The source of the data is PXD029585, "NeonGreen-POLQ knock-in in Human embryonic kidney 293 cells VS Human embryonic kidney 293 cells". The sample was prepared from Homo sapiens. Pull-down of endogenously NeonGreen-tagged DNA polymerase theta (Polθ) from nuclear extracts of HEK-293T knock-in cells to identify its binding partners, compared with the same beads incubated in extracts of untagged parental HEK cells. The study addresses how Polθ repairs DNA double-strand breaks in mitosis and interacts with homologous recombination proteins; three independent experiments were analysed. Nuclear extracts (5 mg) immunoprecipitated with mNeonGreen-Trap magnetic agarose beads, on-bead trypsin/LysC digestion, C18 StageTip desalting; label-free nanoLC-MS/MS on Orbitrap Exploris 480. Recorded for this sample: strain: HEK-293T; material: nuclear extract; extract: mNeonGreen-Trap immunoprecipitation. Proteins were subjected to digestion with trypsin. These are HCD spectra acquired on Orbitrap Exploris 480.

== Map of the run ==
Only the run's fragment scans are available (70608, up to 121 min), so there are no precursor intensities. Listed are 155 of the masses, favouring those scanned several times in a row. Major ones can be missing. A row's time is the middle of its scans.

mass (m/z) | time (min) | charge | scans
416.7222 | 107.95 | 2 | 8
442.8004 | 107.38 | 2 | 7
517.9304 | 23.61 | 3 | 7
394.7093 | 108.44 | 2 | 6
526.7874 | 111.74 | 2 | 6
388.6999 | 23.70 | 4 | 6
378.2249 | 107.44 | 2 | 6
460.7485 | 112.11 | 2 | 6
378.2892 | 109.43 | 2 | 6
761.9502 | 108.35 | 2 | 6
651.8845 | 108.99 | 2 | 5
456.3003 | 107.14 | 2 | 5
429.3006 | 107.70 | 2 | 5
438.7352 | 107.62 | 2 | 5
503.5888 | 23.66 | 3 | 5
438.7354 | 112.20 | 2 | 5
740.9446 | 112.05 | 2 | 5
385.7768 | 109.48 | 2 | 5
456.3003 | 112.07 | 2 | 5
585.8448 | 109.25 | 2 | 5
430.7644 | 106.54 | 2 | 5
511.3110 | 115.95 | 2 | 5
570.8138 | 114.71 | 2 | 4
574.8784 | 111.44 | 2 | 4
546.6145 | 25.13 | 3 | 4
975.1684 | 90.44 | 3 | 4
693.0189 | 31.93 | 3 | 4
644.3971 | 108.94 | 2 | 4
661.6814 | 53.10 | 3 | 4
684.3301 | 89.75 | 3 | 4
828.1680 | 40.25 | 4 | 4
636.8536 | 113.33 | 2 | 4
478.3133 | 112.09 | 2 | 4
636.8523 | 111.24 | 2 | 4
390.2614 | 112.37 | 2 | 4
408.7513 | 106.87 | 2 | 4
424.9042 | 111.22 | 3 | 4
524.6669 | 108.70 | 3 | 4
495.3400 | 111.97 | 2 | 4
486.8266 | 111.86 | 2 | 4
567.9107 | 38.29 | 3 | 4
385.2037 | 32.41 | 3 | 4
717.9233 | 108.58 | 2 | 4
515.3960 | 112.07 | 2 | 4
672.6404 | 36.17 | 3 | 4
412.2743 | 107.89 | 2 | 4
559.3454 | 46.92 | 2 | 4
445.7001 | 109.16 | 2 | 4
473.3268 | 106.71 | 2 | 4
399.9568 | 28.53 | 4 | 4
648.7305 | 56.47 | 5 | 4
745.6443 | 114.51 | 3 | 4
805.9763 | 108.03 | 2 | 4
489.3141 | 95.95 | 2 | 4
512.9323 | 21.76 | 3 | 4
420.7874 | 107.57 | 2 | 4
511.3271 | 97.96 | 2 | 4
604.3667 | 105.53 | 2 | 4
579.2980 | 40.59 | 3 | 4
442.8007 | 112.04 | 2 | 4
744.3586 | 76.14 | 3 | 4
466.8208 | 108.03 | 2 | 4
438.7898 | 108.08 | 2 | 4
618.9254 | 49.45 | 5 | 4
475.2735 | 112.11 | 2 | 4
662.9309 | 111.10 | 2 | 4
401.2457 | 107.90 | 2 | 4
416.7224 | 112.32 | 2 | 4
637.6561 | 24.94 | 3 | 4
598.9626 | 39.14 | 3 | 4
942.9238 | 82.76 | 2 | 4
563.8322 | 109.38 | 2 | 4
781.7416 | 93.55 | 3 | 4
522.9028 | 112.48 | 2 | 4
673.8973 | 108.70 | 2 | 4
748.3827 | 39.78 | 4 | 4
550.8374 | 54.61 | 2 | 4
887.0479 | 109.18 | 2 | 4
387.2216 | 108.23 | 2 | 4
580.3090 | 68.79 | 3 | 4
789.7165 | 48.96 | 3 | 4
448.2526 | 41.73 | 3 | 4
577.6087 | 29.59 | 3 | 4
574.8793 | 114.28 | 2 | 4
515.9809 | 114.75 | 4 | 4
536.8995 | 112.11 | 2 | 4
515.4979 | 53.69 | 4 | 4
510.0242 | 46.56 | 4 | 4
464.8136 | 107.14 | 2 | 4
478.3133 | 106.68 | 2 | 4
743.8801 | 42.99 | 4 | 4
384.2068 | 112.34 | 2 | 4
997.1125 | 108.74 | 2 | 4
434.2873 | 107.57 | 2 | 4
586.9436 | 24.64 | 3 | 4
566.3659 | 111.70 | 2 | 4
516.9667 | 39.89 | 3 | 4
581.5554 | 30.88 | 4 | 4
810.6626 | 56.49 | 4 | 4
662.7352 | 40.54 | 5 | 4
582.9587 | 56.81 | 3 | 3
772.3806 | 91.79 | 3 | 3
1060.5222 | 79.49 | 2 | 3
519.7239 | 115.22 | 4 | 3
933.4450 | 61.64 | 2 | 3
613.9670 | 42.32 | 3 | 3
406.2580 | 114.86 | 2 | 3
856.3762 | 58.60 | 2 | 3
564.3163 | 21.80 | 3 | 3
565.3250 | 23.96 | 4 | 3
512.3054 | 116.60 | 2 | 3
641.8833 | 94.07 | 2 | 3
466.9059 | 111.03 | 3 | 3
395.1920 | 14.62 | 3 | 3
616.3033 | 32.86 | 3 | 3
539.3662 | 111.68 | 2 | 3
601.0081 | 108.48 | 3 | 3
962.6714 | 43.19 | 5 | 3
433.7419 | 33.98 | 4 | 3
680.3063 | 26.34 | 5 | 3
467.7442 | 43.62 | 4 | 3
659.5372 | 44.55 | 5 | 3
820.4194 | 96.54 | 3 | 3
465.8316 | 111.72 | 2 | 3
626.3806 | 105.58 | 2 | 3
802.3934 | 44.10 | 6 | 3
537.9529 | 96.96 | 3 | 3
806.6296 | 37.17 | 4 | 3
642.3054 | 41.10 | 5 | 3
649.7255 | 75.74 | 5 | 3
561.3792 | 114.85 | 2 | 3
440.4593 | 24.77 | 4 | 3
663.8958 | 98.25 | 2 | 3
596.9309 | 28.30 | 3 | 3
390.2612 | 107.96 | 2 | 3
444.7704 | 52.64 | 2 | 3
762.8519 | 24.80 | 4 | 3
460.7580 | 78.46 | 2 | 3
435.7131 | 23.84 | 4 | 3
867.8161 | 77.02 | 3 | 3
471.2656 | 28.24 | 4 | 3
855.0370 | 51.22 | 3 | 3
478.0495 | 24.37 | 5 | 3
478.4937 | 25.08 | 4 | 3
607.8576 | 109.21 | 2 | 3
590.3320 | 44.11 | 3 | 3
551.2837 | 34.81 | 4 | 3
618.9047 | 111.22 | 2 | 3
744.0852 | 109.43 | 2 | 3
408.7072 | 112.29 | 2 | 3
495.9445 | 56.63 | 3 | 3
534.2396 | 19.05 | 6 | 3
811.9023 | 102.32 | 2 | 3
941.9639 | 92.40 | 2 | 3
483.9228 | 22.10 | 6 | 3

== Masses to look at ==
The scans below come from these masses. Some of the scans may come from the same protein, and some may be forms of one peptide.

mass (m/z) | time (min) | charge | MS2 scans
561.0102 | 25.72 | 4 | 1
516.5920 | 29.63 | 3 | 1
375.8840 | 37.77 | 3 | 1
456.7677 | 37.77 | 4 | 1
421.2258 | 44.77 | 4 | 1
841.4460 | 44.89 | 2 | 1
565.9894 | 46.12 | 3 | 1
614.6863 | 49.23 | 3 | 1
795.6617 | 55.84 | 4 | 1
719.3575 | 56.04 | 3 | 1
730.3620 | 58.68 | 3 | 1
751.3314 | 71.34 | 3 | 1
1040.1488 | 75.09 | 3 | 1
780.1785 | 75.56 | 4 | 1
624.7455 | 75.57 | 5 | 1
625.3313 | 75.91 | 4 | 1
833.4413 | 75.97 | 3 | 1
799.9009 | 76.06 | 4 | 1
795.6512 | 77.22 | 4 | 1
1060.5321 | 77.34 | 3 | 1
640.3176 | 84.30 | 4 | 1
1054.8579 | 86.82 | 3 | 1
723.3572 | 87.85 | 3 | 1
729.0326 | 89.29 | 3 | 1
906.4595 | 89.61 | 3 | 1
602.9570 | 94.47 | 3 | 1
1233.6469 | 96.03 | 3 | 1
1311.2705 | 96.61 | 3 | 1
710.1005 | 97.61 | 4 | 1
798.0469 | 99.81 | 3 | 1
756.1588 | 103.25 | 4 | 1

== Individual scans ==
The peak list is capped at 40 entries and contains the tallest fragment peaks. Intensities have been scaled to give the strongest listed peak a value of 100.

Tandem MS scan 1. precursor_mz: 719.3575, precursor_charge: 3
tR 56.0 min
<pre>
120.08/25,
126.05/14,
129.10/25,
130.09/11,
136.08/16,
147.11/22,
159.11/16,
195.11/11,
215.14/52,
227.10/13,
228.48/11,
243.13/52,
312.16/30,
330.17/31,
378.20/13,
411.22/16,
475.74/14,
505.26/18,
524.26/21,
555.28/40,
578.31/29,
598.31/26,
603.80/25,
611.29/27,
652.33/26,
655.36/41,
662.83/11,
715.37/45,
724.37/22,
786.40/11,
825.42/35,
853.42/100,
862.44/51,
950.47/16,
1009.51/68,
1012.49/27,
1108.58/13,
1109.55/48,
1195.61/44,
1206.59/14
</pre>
Assigned peaks: y1-18 (129.10) | y1-17 (130.09) | y1 (147.11) | int. PP (195.11) | int. EI-28 (215.14) | int. EP (227.10) | int. EI (243.13) | b9(2+) (475.74) | b10(2+) (524.26) | y9(2+) (555.28) | y10(2+) (603.80) | b6 (611.29) | y11(2+) (652.33) | y5 (655.36) | b7 (724.37) | y6 (786.40) | a8 (825.42) | b8 (853.42) | b9 (950.47) | y8 (1012.49) | y9 (1109.55) | y10 (1206.59)
Shortlist:
#1 GGRPNEIEPPPPEMPPWQK (near certain)

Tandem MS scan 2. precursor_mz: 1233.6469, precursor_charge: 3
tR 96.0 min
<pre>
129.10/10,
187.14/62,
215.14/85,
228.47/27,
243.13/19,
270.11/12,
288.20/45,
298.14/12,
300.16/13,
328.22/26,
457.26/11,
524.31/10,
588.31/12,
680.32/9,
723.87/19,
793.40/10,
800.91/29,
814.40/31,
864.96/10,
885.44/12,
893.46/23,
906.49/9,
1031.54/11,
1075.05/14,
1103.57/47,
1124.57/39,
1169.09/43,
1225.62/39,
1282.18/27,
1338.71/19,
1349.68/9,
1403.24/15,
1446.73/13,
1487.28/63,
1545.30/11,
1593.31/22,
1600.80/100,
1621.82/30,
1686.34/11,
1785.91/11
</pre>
Assigned peaks: a2 (187.14) | b2 (215.14) | int. LE (243.13) | int. GPD (270.11) | y2 (288.20) | int. PAE (298.14) | int. LEG (300.16) | b3 (328.22) | b4 (457.26) | y5 (588.31) | y14(2+) (723.87) | y16(2+) (800.91) | y7 (814.40) | y17(2+) (864.96) | y8 (885.44) | y18(2+) (893.46) | y20(2+) (1031.54) | y21(2+) (1075.05) | y22(2+) (1103.57) | y11 (1124.57) | y23(2+) (1169.09) | y24(2+) (1225.62) | y25(2+) (1282.18) | y26(2+) (1338.71) | y13 (1349.68) | y27(2+) (1403.24) | y14 (1446.73) | y29(2+) (1487.28) | y31(2+) (1593.31) | y16 (1600.80) | y32(2+) (1621.82) | y33(2+) (1686.34) | y18 (1785.91)
Shortlist:
#1 TLLEGPDPAELLLMGSYLGKPGPPQPAAAPEGQDLR (near certain)

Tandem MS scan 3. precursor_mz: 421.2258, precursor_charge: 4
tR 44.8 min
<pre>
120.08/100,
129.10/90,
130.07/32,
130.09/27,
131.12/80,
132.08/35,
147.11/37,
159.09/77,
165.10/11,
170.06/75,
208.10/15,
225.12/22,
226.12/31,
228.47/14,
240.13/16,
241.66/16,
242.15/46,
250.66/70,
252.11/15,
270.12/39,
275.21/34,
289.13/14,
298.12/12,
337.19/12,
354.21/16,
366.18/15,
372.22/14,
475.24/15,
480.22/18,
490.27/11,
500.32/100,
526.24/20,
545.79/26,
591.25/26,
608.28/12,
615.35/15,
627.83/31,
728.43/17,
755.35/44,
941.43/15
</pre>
Assigned peaks: immonium F (120.08) | y1-18 (129.10) | y1-17 (130.09) | y1 (147.11) | immonium W (159.09) | b2-17 (225.12) | int. PQ (226.12) | b2 (242.15) | y4(2+) (250.66) | int. NH (252.11) | y2 (275.21) | int. PQK (354.21) | int. HLD (366.18) | int. NHLD (480.22) | y8(2+) (490.27) | y4 (500.32) | y9-17(2+) (545.79) | y5 (615.35) | y10(2+) (627.83) | y6 (728.43)
Shortlist:
#1 LQWFQNHLDPQKK (near certain)

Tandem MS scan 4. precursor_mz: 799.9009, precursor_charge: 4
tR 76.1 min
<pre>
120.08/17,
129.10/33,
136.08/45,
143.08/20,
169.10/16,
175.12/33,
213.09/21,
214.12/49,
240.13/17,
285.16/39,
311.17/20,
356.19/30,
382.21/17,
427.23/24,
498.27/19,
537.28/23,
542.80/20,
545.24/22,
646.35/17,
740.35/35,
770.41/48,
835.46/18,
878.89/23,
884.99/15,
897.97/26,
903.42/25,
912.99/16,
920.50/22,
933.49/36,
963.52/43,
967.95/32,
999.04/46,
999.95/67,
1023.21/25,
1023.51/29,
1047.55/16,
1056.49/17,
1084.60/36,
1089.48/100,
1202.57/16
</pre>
Assigned peaks: immonium F (120.08) | y1-18 (129.10) | immonium Y (136.08) | b2-17 (213.09) | y10(2+) (542.80) | y6 (646.35) | b14(2+) (878.89) | b16(2+) (999.95) | b17(2+) (1056.49) | y10 (1084.60)
Shortlist:
#1 QTM[Oxidation]ERERQQFEGYGLEIPDILNASNLK selected as M+1 (toss-up)

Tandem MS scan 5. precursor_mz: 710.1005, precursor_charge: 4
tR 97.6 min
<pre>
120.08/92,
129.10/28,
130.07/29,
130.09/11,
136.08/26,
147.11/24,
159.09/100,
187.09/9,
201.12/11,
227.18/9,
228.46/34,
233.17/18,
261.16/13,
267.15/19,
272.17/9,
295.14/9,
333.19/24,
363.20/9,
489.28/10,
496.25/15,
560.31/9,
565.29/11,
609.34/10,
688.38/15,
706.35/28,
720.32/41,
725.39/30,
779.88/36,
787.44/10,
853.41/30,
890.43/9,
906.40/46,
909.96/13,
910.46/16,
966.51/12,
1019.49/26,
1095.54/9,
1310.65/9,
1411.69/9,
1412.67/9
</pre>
Assigned peaks: immonium F (120.08) | y1-18 (129.10) | y1-17 (130.09) | immonium Y (136.08) | y1 (147.11) | immonium W (159.09) | b3(2+) (187.09) | int. LL (227.18) | int. LF-28 (233.17) | int. LF (261.16) | int. FF-28 (267.15) | int. FF (295.14) | y2 (333.19) | y3 (496.25) | y4 (609.34) | y11(2+) (706.35) | b6 (720.32) | y12(2+) (779.88) | y13(2+) (853.41) | b7 (906.40) | y14(2+) (909.96) | y14(2+) iso1 (910.46) | y7 (966.51) | b8 (1019.49) | y8 (1095.54) | y10 (1310.65) | y11 (1411.69)
Shortlist:
#1 KEDFAEWLLFFTNTENKDIYWK (near certain)

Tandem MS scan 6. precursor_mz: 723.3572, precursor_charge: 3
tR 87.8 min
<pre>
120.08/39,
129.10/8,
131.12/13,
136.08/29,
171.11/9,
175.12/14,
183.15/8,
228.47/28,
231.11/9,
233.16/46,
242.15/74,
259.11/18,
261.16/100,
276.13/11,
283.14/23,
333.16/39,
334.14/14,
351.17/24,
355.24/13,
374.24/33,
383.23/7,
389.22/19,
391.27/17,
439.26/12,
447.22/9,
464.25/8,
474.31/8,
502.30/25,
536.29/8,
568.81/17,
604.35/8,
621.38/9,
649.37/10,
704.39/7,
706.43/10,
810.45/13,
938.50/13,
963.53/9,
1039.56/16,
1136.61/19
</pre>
Assigned peaks: immonium F (120.08) | y1 (175.12) | y6 (704.39) | y8 (963.53)
Shortlist:
#1 QAEETAAFEEVMKDLSLTR (toss-up)

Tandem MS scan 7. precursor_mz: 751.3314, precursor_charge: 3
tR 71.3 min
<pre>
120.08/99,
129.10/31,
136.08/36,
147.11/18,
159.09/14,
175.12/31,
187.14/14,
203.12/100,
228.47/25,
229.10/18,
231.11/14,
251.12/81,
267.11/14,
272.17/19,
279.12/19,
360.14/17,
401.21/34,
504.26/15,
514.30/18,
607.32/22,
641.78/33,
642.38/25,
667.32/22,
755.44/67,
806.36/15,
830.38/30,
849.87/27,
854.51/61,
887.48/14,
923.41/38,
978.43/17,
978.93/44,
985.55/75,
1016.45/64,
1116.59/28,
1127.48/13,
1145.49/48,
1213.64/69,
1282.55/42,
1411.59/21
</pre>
Assigned peaks: immonium F (120.08) | immonium Y (136.08) | y1 (175.12) | a2 (251.12) | int. EH (267.11) | y2 (272.17) | b2 (279.12) | y4 (504.26) | y10(2+) (641.78) | y5 (667.32) | y13(2+) (806.36) | y6 (830.38) | y14(2+) (849.87) | y15(2+) (923.41) | y16-18(2+) (978.43) | y16-17(2+) (978.93) | y8 (1016.45) | y9-18 (1127.48) | y9 (1145.49) | y10 (1282.55) | y11 (1411.59)
Shortlist:
#1 FMQFSSLEHEGEYYMTPR (near certain)

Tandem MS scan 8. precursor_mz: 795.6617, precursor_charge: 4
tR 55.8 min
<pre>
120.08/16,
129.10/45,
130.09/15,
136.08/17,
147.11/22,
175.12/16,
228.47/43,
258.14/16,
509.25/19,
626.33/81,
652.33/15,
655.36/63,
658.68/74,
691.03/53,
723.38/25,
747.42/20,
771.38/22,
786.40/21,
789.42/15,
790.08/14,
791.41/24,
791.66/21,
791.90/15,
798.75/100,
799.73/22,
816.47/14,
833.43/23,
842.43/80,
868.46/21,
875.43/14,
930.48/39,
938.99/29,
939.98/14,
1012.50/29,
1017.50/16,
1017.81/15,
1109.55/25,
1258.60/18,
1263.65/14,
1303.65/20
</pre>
Relative to scan 1, the neutral mass is about 1023.57 Da heavier. Recurring here: scan 1's y1, y5, y6, y8, y9 and y11(2+).
Assigned peaks: y1-18 (129.10) | y1-17 (130.09) | y1 (147.11) | y2-17 (258.14) | int. PPWQ (509.25) | b17(3+) (626.33) | y11(2+) (652.33) | y5 (655.36) | b18(3+) (658.68) | b19(3+) (691.03) | b20(3+) (723.38) | y20(3+) (771.38) | y6 (786.40) | parent-17(4+) (791.41) | parent-17(4+) iso1 (791.66) | b22(3+) (798.75) | b23(3+) (842.43) | b8 (868.46) | b17-17(2+) (930.48) | b17(2+) (938.99) | y8 (1012.50) | y9 (1109.55) | y11 (1303.65)
Shortlist:
#1 VLMGRVPDRGGRPNEIEPPPPEMPPWQK (very likely)

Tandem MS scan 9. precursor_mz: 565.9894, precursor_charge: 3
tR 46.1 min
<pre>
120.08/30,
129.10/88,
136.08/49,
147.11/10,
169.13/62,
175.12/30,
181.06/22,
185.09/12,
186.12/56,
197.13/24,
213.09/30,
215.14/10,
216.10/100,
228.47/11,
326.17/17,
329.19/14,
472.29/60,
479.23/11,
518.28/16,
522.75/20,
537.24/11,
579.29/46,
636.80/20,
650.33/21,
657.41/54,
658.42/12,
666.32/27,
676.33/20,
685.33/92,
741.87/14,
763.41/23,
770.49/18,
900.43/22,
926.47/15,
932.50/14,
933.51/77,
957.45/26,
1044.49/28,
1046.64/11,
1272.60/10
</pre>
Assigned peaks: immonium Y (136.08) | y1 (175.12) | a2 (186.12) | y4 (472.29) | b5 (537.24) | b6 (650.33) | y6 (657.41) | b7 (763.41) | y7 (770.49) | b8 (926.47) | y9 (1046.64)
Shortlist:
#1 NVEHGIIYIGKPSLR (near certain)
Further peaks fit a co-eluting peptide: SQLPDLSGPHSYSPGR [z=3] - b2 (216.10) | y5 (579.29) | y6 (666.32) | y8 (900.43) | y9 (957.45) | y10 (1044.49) | y12 (1272.60)

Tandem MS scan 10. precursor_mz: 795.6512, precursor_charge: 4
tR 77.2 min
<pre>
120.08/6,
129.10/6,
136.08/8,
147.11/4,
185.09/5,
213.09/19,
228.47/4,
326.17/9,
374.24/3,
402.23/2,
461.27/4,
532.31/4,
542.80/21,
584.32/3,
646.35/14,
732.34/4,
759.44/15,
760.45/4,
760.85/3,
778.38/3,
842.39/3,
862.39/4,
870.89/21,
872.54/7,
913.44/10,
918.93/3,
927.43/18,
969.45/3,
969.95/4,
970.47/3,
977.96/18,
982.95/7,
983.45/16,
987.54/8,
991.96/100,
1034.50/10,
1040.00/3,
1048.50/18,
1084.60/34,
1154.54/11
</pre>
Assigned peaks: immonium F (120.08) | y1-18 (129.10) | immonium Y (136.08) | y1 (147.11) | b2-17 (213.09) | int. IPD (326.17) | y3 (374.24) | y4 (461.27) | y5 (532.31) | y10(2+) (542.80) | y6 (646.35) | b11(2+) (732.34) | y7 (759.44) | b12(2+) (760.85) | b13(2+) (842.39) | b14-17(2+) (862.39) | b14(2+) (870.89) | b7-18 (913.44) | b15(2+) (927.43) | b16-18(2+) (982.95) | b16-17(2+) (983.45) | y9 (987.54) | b16(2+) (991.96) | b17(2+) (1048.50) | y10 (1084.60) | b19(2+) (1154.54)
Shortlist:
#1 QTMERERQQFEGYGLEIPDILNASNLK (near certain)

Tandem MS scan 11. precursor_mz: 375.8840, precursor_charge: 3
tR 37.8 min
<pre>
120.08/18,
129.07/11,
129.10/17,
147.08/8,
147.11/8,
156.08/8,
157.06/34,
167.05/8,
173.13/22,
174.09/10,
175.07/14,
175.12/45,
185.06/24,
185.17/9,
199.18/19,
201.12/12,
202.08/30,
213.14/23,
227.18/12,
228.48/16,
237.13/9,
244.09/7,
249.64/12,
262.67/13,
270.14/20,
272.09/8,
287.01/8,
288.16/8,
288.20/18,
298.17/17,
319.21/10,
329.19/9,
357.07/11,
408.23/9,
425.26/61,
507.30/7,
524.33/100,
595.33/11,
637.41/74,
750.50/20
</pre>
Assigned peaks: int. SS-28 (147.08) | int. SS-18 (157.06) | int. SL-28 (173.13) | a2 (174.09) | int. SS (175.07) | y1 (175.12) | b2-17 (185.06) | int. LI-28 (199.18) | int. SL (201.12) | b2 (202.08) | y3(2+) (213.14) | int. LI (227.18) | int. VH (237.13) | y4(2+) (262.67) | int. SSL-18 (270.14) | b3-17 (272.09) | int. SSL (288.16) | y2 (288.20) | y5(2+) (319.21) | y3-17 (408.23) | y3 (425.26) | y4-17 (507.30) | y4 (524.33) | y5 (637.41) | y6 (750.50)
Shortlist:
#1 SNSSLIVHIR (near certain)

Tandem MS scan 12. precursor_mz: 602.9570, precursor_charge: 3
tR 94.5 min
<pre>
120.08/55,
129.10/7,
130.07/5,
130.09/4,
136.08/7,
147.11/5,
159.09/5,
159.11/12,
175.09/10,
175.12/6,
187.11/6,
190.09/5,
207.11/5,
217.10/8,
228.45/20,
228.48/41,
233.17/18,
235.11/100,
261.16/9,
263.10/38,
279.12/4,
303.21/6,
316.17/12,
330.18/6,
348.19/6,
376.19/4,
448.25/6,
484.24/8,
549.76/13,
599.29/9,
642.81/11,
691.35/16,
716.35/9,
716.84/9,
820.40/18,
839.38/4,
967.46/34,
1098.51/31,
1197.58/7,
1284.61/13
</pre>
Assigned peaks: immonium F (120.08) | y1-18 (129.10) | y1-17 (130.09) | y1 (147.11) | int. SV-28 (159.11) | int. SV (187.11) | int. FL-28 (233.17) | a2 (235.11) | int. FL (261.16) | b2 (263.10) | int. MF (279.12) | y2 (303.21) | a3 (348.19) | b3 (376.19) | y7(2+) (484.24) | y8(2+) (549.76) | y9(2+) (599.29) | y10(2+) (642.81) | y5 (691.35) | y11(2+) (716.35) | y11(2+) iso1 (716.84) | y6 (820.40) | y7 (967.46) | y8 (1098.51) | y9 (1197.58) | y10 (1284.61)
Shortlist:
#1 DFLFSVMFEQMERK (near certain)

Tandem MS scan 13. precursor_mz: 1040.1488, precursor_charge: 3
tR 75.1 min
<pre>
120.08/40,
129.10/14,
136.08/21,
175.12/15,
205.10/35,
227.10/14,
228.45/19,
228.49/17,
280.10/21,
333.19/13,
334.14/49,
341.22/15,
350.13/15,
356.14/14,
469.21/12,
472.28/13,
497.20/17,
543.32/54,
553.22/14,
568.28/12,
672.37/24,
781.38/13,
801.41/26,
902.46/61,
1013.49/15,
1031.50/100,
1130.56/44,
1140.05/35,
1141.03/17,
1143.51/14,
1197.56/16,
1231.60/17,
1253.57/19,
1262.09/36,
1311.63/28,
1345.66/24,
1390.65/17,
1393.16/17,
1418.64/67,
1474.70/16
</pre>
Assigned peaks: immonium F (120.08) | immonium Y (136.08) | y1 (175.12) | b2 (205.10) | int. PE (227.10) | y3 (333.19) | b3 (334.14) | int. GEY (350.13) | int. PEE (356.14) | a4 (469.21) | b4 (497.20) | y5 (543.32) | y6 (672.37) | y7 (801.41) | y8 (902.46) | y9-18 (1013.49) | y9 (1031.50) | y10 (1130.56) | y19(2+) (1140.05) | b9 (1143.51) | y20(2+) (1197.56) | y21-17(2+) (1253.57) | y21(2+) (1262.09) | y12 (1345.66) | y23(2+) (1393.16) | b11 (1418.64) | y13 (1474.70)
Shortlist:
#1 FGEYVEDFRFQPEENTVETEEPLSAR (near certain)

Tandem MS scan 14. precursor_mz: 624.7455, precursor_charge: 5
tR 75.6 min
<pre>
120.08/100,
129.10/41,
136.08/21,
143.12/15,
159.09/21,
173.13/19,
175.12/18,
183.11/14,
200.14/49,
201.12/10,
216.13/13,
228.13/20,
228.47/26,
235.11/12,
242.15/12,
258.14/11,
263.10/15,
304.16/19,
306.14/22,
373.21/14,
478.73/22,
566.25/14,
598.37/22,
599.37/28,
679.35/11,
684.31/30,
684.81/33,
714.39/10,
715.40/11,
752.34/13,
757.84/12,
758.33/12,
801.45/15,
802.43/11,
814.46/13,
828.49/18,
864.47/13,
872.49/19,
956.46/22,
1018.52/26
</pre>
Assigned peaks: immonium W (159.09) | y1 (175.12) | a2 (200.14) | b2 (228.13) | int. GLA (242.15) | int. SLG (258.14) | y18(3+) (679.35) | y7 (814.46) | y24(3+) (864.47) | y18(2+) (1018.52)
Shortlist:
#1 NLVSLGLAVSKPDMISHLENGKGPWVTVR selected as M+2 (toss-up)

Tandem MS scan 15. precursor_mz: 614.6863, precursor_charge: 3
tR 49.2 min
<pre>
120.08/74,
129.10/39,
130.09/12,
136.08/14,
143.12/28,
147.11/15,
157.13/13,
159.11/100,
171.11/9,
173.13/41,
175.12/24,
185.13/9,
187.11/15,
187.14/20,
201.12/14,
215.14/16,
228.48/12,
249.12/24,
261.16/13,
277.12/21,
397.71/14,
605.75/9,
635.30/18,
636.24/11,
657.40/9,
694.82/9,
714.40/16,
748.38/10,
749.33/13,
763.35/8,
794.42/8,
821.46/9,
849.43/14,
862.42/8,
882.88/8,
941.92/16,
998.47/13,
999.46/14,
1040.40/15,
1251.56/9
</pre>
Assigned peaks: y1-18 (129.10) | y1-17 (130.09) | y1 (147.11) | a2 (173.13) | b2 (201.12) | y2 (261.16) | b7 (714.40) | y14(2+) (821.46)
Shortlist:
#1 SLTINGKEQLLRLDNK (very likely)

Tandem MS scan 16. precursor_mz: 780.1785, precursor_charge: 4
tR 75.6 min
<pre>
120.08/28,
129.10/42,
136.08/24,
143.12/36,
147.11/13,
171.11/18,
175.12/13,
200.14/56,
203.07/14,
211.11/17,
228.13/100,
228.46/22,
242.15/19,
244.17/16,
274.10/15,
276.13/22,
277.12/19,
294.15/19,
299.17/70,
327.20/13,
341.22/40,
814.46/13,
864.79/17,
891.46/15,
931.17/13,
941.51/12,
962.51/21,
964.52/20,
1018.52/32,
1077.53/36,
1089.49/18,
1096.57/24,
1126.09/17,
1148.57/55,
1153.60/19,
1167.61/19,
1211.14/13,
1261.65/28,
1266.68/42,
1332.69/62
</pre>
Assigned peaks: y1 (175.12) | a2 (200.14) | b2-17 (211.11) | b2 (228.13) | int. GLA (242.15) | b3 (327.20) | int. GLAV (341.22) | y7 (814.46) | y26(3+) (931.17) | y18(2+) (1018.52) | y20(2+) (1126.09) | y22(2+) (1211.14)
Shortlist:
#1 NLVSLGLAVSKPDMISHLENGKGPWVTVR (very likely)

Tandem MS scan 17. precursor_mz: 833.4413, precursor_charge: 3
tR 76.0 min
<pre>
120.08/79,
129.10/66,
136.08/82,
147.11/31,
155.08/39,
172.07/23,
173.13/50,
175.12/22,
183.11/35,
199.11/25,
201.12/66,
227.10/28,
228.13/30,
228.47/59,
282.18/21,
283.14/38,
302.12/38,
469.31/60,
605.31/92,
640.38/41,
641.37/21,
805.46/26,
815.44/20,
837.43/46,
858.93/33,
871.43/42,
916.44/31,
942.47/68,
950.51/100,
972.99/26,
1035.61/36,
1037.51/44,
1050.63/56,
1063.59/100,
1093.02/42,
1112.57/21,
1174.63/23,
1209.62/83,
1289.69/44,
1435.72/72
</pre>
Assigned peaks: immonium F (120.08) | int. PG (155.08) | int. SI-28 (173.13) | y1 (175.12) | int. SI-18 (183.11) | int. PE-28 (199.11) | int. SI (201.12) | int. PE (227.10) | y11(2+) (605.31) | b7 (837.43) | y7 (871.43) | y8 (942.47) | b8 (950.51) | b9 (1063.59) | y10 (1112.57) | y11 (1209.62) | b11 (1289.69) | y13 (1435.72)
Shortlist:
#1 GFRFESILIPEPGIATEELHSR (very likely)

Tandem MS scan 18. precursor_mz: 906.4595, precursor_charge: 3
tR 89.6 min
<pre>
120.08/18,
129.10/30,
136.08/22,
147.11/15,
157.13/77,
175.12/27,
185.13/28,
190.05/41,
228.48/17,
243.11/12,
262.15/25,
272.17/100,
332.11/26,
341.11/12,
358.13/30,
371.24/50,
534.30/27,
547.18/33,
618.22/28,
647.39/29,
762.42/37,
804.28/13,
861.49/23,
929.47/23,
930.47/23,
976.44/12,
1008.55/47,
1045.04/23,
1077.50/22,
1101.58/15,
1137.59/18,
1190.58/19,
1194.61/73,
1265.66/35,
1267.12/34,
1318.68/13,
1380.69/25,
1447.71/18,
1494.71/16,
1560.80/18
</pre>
Assigned peaks: a2 (157.13) | y1 (175.12) | b2 (185.13) | y2 (262.15) | int. SED (332.11) | y8 (976.44) | y18(2+) (1045.04) | y9 (1077.50) | y19(2+) (1101.58) | y10 (1190.58) | y22(2+) (1267.12) | y11 (1318.68) | y12 (1447.71) | y13 (1560.80)
Shortlist:
#1 AISEDLSQEAILEKLTENGLWDSR (very likely)

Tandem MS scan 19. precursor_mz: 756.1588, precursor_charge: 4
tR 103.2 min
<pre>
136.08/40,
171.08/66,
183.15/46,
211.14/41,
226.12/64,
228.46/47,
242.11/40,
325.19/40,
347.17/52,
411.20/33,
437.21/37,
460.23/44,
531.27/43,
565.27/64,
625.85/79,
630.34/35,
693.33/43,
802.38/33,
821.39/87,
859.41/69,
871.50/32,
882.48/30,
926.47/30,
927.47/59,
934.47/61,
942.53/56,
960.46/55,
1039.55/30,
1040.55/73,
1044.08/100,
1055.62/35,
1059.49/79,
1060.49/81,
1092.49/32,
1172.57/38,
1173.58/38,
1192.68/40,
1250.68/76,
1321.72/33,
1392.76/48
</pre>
Assigned peaks: no ion series assigned
Shortlist: unassigned

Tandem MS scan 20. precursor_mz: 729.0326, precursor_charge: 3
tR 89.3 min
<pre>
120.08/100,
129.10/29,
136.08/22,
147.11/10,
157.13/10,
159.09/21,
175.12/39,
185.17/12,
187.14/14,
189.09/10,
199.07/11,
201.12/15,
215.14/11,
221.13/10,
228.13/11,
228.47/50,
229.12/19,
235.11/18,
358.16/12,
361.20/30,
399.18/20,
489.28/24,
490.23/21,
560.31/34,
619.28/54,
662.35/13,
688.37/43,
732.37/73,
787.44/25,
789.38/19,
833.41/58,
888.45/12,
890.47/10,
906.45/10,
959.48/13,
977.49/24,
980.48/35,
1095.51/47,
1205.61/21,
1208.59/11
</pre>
Assigned peaks: immonium F (120.08) | immonium W (159.09) | y1 (175.12) | int. TL-28 (187.14) | a2 (189.09) | b2-18 (199.07) | int. VT (201.12) | int. TL (215.14) | int. ID (229.12) | y2 (361.20) | b4-18 (399.18) | y4 (619.28) | y5 (732.37) | b7-18 (789.38) | y6 (833.41) | b8-18 (888.45) | b8 (906.45) | b9-18 (959.48) | b9 (977.49) | y7 (980.48) | y8 (1095.51) | b11 (1205.61) | y9 (1208.59)
Shortlist:
#1 ESVTFKDVAIDFTLEEWR (near certain)

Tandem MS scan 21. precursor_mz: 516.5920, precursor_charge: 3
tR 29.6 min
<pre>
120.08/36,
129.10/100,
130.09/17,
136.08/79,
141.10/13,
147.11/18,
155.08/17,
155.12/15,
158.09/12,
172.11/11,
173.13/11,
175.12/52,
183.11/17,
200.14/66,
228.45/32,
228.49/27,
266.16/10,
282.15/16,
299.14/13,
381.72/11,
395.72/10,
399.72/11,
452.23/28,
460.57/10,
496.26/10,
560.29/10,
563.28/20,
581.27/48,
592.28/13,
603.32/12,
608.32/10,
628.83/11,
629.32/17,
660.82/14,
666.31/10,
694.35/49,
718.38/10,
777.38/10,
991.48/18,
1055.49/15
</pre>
Assigned peaks: immonium Y (136.08) | y1-17 (158.09) | y1 (175.12) | a2 (200.14) | int. HK (266.16) | y3 (452.23) | y9-64(2+) (560.29) | y4 (581.27) | y9(2+) (592.28) | b5 (608.32) | y10-64(2+) (628.83) | y10-64(2+) iso1 (629.32) | y10(2+) (660.82) | y5 (694.35) | y8-64 (991.48) | y8 (1055.49)
Shortlist:
#1 NLHKDVM[Oxidation]LENYR (near certain)

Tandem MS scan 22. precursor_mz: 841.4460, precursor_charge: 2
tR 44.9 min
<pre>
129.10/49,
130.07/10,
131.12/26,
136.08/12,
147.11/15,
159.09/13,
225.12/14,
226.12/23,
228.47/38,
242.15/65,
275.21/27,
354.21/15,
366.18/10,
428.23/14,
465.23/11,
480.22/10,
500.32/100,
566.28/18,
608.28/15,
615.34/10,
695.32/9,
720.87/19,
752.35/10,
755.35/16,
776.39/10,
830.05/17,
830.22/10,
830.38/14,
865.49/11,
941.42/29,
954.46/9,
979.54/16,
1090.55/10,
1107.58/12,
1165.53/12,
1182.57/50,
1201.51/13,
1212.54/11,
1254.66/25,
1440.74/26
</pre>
The same neutral mass as scan 3, at another charge and at about the same time. Recurring here: scan 3's b2, y1, y2, y4 and y5.
Assigned peaks: y1-18 (129.10) | y1 (147.11) | immonium W (159.09) | b2-17 (225.12) | int. PQ (226.12) | b2 (242.15) | y2 (275.21) | int. PQK (354.21) | int. HLD (366.18) | b3 (428.23) | int. NHLD (480.22) | y4 (500.32) | y5 (615.34) | y11(2+) (720.87) | y12-17(2+) (776.39) | y7 (865.49) | b7 (954.46) | y8 (979.54) | y9 (1107.58) | b9 (1182.57) | y10 (1254.66) | y11 (1440.74)
Shortlist:
#1 LQWFQNHLDPQKK (near certain)

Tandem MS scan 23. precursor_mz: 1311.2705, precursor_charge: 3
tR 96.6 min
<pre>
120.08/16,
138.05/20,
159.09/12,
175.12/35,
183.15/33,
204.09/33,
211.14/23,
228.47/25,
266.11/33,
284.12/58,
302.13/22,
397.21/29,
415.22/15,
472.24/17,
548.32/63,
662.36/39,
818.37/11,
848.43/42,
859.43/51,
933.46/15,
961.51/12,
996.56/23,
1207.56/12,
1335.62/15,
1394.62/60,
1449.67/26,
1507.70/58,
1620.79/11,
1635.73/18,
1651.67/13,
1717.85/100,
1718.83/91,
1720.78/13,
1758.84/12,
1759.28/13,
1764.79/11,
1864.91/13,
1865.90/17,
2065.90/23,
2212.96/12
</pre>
Assigned peaks: immonium F (120.08) | immonium W (159.09) | y1 (175.12) | int. PI-28 (183.15) | int. PI (211.14) | b3-18 (284.12) | b3 (302.13) | b4-18 (397.21) | b4 (415.22) | b5 (472.24) | y4 (548.32) | y5 (662.36) | b14(2+) (818.37) | y7 (848.43) | y8 (961.51) | b11 (1207.56) | b12 (1335.62) | b13 (1449.67) | b14 (1635.73) | y30(2+) (1759.28) | b15 (1764.79) | b18 (2065.90) | b19 (2212.96)
Shortlist:
#1 [Acetyl]-ATSLGSNTYNRQNWEDADFPILCQTCLGENPYIR (very likely)

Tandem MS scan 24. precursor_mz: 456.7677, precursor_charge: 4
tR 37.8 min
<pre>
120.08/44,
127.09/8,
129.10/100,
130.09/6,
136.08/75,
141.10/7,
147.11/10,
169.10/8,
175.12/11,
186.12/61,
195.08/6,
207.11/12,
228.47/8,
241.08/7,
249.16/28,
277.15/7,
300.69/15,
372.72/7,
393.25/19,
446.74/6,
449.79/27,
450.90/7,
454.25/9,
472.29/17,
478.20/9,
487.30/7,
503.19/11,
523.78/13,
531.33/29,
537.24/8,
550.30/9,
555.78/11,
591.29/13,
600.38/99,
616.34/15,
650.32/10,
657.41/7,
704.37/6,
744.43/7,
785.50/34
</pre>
Relative to scan 9, the neutral mass is about 128.10 Da heavier. Shared peaks include scan 9's b5 and b6. Shifted by that mass: that scan's y4 to 600.38 (y5 here), y6 to 785.50 (y7 here).
Assigned peaks: y1-18 (129.10) | y1-17 (130.09) | immonium Y (136.08) | y1 (147.11) | a2 (186.12) | int. IY-28 (249.16) | int. IY (277.15) | y5(2+) (300.69) | y7(2+) (393.25) | y8(2+) (449.79) | y9(2+) (531.33) | b5 (537.24) | y5 (600.38) | b6 (650.32) | y7 (785.50)
Shortlist:
#1 NVEHGIIYIGKPSLRK (very likely)

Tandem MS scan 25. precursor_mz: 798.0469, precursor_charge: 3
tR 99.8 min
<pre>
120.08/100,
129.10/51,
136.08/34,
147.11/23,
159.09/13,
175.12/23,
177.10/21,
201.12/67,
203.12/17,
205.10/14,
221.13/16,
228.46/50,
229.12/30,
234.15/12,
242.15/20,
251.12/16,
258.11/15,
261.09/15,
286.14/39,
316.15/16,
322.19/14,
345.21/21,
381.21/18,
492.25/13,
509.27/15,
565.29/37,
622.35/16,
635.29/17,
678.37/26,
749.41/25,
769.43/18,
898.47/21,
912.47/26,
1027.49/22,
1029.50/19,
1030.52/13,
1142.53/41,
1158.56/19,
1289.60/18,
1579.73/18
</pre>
Assigned peaks: immonium F (120.08) | y1-18 (129.10) | y1 (147.11) | y2 (234.15) | a2 (251.12) | y3 (381.21) | y4-17 (492.25) | y4 (509.27) | y5 (622.35) | b5 (635.29) | y6 (769.43) | y7 (898.47) | y8 (1029.50) | y9 (1158.56)
Shortlist:
#1 FMENLQTEIQEMEFLQFSK (near certain)

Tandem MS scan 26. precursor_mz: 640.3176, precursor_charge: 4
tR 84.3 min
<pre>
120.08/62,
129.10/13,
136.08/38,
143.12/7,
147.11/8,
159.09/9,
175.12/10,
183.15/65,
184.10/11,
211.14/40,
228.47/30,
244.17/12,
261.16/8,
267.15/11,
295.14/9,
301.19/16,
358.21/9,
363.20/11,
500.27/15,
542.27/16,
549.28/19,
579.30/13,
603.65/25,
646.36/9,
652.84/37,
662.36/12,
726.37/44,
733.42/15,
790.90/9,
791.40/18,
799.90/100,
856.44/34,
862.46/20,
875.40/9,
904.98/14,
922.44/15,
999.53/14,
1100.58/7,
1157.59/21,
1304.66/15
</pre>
Assigned peaks: immonium F (120.08) | y1-18 (129.10) | immonium Y (136.08) | y1 (147.11) | b4 (542.27) | y6 (646.36) | b7 (875.40)
Shortlist:
#1 ERQQFEGYGLEIPDILNASNLK + an aluminium ion in place of three protons (+23.958 Da) (site open) (toss-up)

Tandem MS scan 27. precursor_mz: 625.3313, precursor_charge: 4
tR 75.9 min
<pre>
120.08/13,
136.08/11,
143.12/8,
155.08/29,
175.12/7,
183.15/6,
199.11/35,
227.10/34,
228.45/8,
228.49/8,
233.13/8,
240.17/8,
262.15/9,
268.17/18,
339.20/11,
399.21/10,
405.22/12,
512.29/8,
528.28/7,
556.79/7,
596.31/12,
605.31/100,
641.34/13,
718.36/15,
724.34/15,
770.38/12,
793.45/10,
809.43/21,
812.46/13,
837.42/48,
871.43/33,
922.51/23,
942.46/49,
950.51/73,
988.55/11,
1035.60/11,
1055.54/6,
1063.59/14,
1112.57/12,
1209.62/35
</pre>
Same neutral mass as scan 17, in a different charge state and at about the same time. Recurring here: that scan's b8, b9, y1, y7, y8, y10, y11 and y11(2+).
Assigned peaks: immonium F (120.08) | int. PG (155.08) | y1 (175.12) | int. PE-28 (199.11) | int. PE (227.10) | y2 (262.15) | int. PGI (268.17) | int. PGIA (339.20) | y3 (399.21) | y4 (512.29) | y9(2+) (528.28) | y10(2+) (556.79) | y11-18(2+) (596.31) | y11(2+) (605.31) | y5 (641.34) | y13(2+) (718.36) | b6 (724.34) | y6 (770.38) | a7 (809.43) | b7 (837.42) | y7 (871.43) | a8 (922.51) | y8 (942.46) | b8 (950.51) | a9 (1035.60) | y9 (1055.54) | b9 (1063.59) | y10 (1112.57) | y11 (1209.62)
Shortlist:
#1 GFRFESILIPEPGIATEELHSR (near certain)

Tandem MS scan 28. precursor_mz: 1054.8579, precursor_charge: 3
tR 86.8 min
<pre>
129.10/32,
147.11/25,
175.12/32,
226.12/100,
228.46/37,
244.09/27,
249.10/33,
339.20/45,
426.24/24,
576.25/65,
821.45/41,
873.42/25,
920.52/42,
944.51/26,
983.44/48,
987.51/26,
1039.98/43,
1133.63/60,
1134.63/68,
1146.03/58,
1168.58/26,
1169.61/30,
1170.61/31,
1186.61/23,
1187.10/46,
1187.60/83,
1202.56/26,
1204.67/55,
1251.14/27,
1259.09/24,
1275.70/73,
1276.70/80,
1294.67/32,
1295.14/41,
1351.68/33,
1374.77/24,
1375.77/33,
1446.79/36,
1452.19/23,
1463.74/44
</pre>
Against scan 10, the neutral mass is about 17.02 Da lighter. The peaks in common include scan 10's y1. Moved by the same mass, divided by the ion's charge: that scan's b16(2+) to 983.44, b17(2+) to 1039.98, b19(2+) to 1146.03.
Assigned peaks: y1-18 (129.10) | y1 (147.11) | y15-18(2+) (821.45) | b16(2+) (983.44) | b17(2+) (1039.98) | b19(2+) (1146.03) | b20(2+) (1202.56) | b25(2+) (1452.19)
Shortlist:
#1 [Gln->pyro-Glu]-QTMERERQQFEGYGLEIPDILNASNLK (very likely)

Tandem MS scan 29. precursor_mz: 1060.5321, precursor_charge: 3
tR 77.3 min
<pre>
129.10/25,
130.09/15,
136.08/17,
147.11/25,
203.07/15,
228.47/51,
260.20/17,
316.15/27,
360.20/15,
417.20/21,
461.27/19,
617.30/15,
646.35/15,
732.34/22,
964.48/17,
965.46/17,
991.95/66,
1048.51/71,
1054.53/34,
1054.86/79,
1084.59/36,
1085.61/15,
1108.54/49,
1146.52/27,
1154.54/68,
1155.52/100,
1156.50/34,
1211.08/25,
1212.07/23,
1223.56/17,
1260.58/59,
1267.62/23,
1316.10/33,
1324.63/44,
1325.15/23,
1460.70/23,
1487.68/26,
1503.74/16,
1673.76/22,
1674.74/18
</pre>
Same neutral mass as scan 10, in a different charge state and at about the same time. Recurring here: that scan's b11(2+), b16(2+), b17(2+), b19(2+), y1, y4, y6 and y10.
Assigned peaks: y1-18 (129.10) | y1-17 (130.09) | immonium Y (136.08) | y1 (147.11) | y2 (260.20) | y4 (461.27) | y6 (646.35) | b11(2+) (732.34) | b16(2+) (991.95) | b17(2+) (1048.51) | parent-18(3+) (1054.53) | parent-17(3+) (1054.86) | y10 (1084.59) | b19(2+) (1154.54) | b20(2+) (1211.08) | b21(2+) (1267.62) | b22-17(2+) (1316.10) | b22(2+) (1324.63) | b25(2+) (1460.70)
Shortlist:
#1 QTMERERQQFEGYGLEIPDILNASNLK (very likely)

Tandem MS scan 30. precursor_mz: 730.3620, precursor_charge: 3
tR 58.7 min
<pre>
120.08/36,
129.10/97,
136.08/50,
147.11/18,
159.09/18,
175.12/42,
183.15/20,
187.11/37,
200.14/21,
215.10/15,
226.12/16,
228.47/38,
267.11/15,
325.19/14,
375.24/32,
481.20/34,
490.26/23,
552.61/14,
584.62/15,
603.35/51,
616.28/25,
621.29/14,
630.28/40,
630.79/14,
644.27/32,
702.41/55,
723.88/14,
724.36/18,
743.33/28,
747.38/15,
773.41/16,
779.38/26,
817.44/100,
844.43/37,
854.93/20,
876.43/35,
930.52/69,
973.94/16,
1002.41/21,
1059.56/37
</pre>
Assigned peaks: immonium Y (136.08) | y1 (175.12) | a2 (187.11) | b2 (215.10) | int. EH (267.11) | y3 (375.24) | b4 (481.20) | y4 (490.26) | y5 (603.35) | b11(2+) (630.28) | b5 (644.27) | y6 (702.41) | y13(2+) (723.88) | parent-18(3+) (724.36) | b6 (743.33) | y14(2+) (773.41) | y7 (817.44) | y15(2+) (854.93) | y8 (930.52) | b9 (1002.41) | y9 (1059.56)
Shortlist:
#1 DVEHYVGSDKEIDVIDVTR (near certain)

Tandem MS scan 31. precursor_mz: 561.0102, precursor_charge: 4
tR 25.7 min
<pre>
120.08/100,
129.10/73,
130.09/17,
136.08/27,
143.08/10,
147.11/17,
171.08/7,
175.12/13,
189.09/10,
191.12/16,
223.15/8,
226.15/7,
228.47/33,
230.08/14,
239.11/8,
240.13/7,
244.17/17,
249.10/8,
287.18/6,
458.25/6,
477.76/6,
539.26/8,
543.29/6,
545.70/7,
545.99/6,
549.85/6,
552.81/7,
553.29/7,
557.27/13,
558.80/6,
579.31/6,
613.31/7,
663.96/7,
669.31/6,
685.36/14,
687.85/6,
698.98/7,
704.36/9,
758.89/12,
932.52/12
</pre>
Assigned peaks: no ion series assigned
Shortlist: unknown

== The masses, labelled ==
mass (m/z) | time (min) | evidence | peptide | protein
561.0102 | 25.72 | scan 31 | unknown | -
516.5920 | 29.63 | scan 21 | NLHKDVM[Oxidation]LENYR | ZNF624
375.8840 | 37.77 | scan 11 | SNSSLIVHIR | ZNF624
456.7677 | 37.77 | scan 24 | NVEHGIIYIGKPSLRK | MICU2
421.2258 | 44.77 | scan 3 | LQWFQNHLDPQKK | TMA16
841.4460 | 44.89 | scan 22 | LQWFQNHLDPQKK | TMA16
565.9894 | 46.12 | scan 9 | NVEHGIIYIGKPSLR | MICU2
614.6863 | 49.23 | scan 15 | SLTINGKEQLLRLDNK | DNAJB6
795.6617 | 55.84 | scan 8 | VLMGRVPDRGGRPNEIEPPPPEMPPWQK | FAM98A (or a close relative)
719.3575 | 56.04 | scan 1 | GGRPNEIEPPPPEMPPWQK | FAM98A (or a close relative)
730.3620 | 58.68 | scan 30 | DVEHYVGSDKEIDVIDVTR | PHF8
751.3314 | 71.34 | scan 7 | FMQFSSLEHEGEYYMTPR | MICU2
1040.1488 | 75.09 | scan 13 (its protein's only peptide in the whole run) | FGEYVEDFRFQPEENTVETEEPLSAR | GRAMD4 (rests on one peptide)
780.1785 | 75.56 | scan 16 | NLVSLGLAVSKPDMISHLENGKGPWVTVR | ZNF624
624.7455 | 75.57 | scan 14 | NLVSLGLAVSKPDMISHLENGKGPWVTVR selected as M+2 (uncertain) | ZNF624, if the peptide is right
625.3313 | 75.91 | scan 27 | GFRFESILIPEPGIATEELHSR | ZNF624
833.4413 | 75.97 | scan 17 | GFRFESILIPEPGIATEELHSR | ZNF624
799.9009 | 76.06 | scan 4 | QTM[Oxidation]ERERQQFEGYGLEIPDILNASNLK selected as M+1 (uncertain) | TMA16, if the peptide is right
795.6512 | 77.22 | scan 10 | QTMERERQQFEGYGLEIPDILNASNLK | TMA16
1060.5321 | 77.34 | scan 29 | QTMERERQQFEGYGLEIPDILNASNLK | TMA16
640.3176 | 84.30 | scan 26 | ERQQFEGYGLEIPDILNASNLK and an aluminium ion in place of three protons (+23.958 Da), position not fixed by the fragments (only a guess) | TMA16, if the peptide is right
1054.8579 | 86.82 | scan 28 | [Gln->pyro-Glu]-QTMERERQQFEGYGLEIPDILNASNLK | TMA16
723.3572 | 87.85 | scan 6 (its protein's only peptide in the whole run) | QAEETAAFEEVMKDLSLTR (uncertain) | CRTC1, if the peptide is right (rests on one peptide)
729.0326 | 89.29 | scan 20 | ESVTFKDVAIDFTLEEWR | ZNF624
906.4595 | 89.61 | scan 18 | AISEDLSQEAILEKLTENGLWDSR | ZNF624
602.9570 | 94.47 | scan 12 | DFLFSVMFEQMERK | MICU2
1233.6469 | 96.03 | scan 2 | TLLEGPDPAELLLMGSYLGKPGPPQPAAAPEGQDLR | POM121
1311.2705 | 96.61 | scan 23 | [Acetyl]-ATSLGSNTYNRQNWEDADFPILCQTCLGENPYIR | RBM22
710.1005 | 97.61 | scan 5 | KEDFAEWLLFFTNTENKDIYWK | MICU2
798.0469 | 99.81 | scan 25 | FMENLQTEIQEMEFLQFSK | MICU2
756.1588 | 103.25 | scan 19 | unknown | -

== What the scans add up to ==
- Scans 1 and 8: 2 peptides of Protein FAM98A (FAM98A, Q8NCA5). These scans cover residues 297-324 of its 518 residues. Each could also come from a close relative.
- Scans 3, 10, 22, 28 and 29: 2 peptides of Translation machinery-associated protein 16 (TMA16, Q96EY4). These scans cover residues 55-67 and 115-141 of its 203 residues. Scans 4 and 26 may belong here too.
- Scans 5, 7, 9, 12, 24 and 25: 6 peptides of Calcium uptake protein 2, mitochondrial (MICU2, Q8IYU8). These scans cover residues 72-87, 90-121, 255-273 and 280-301 of its 434 residues.
- Scans 11, 16, 17, 18, 20, 21 and 27: 6 peptides of Zinc finger protein 624 (ZNF624, Q9P2J8). These scans cover residues 52-69, 77-117, 141-164, 202-223 and 483-492 of its 865 residues. Scan 14 may belong here too.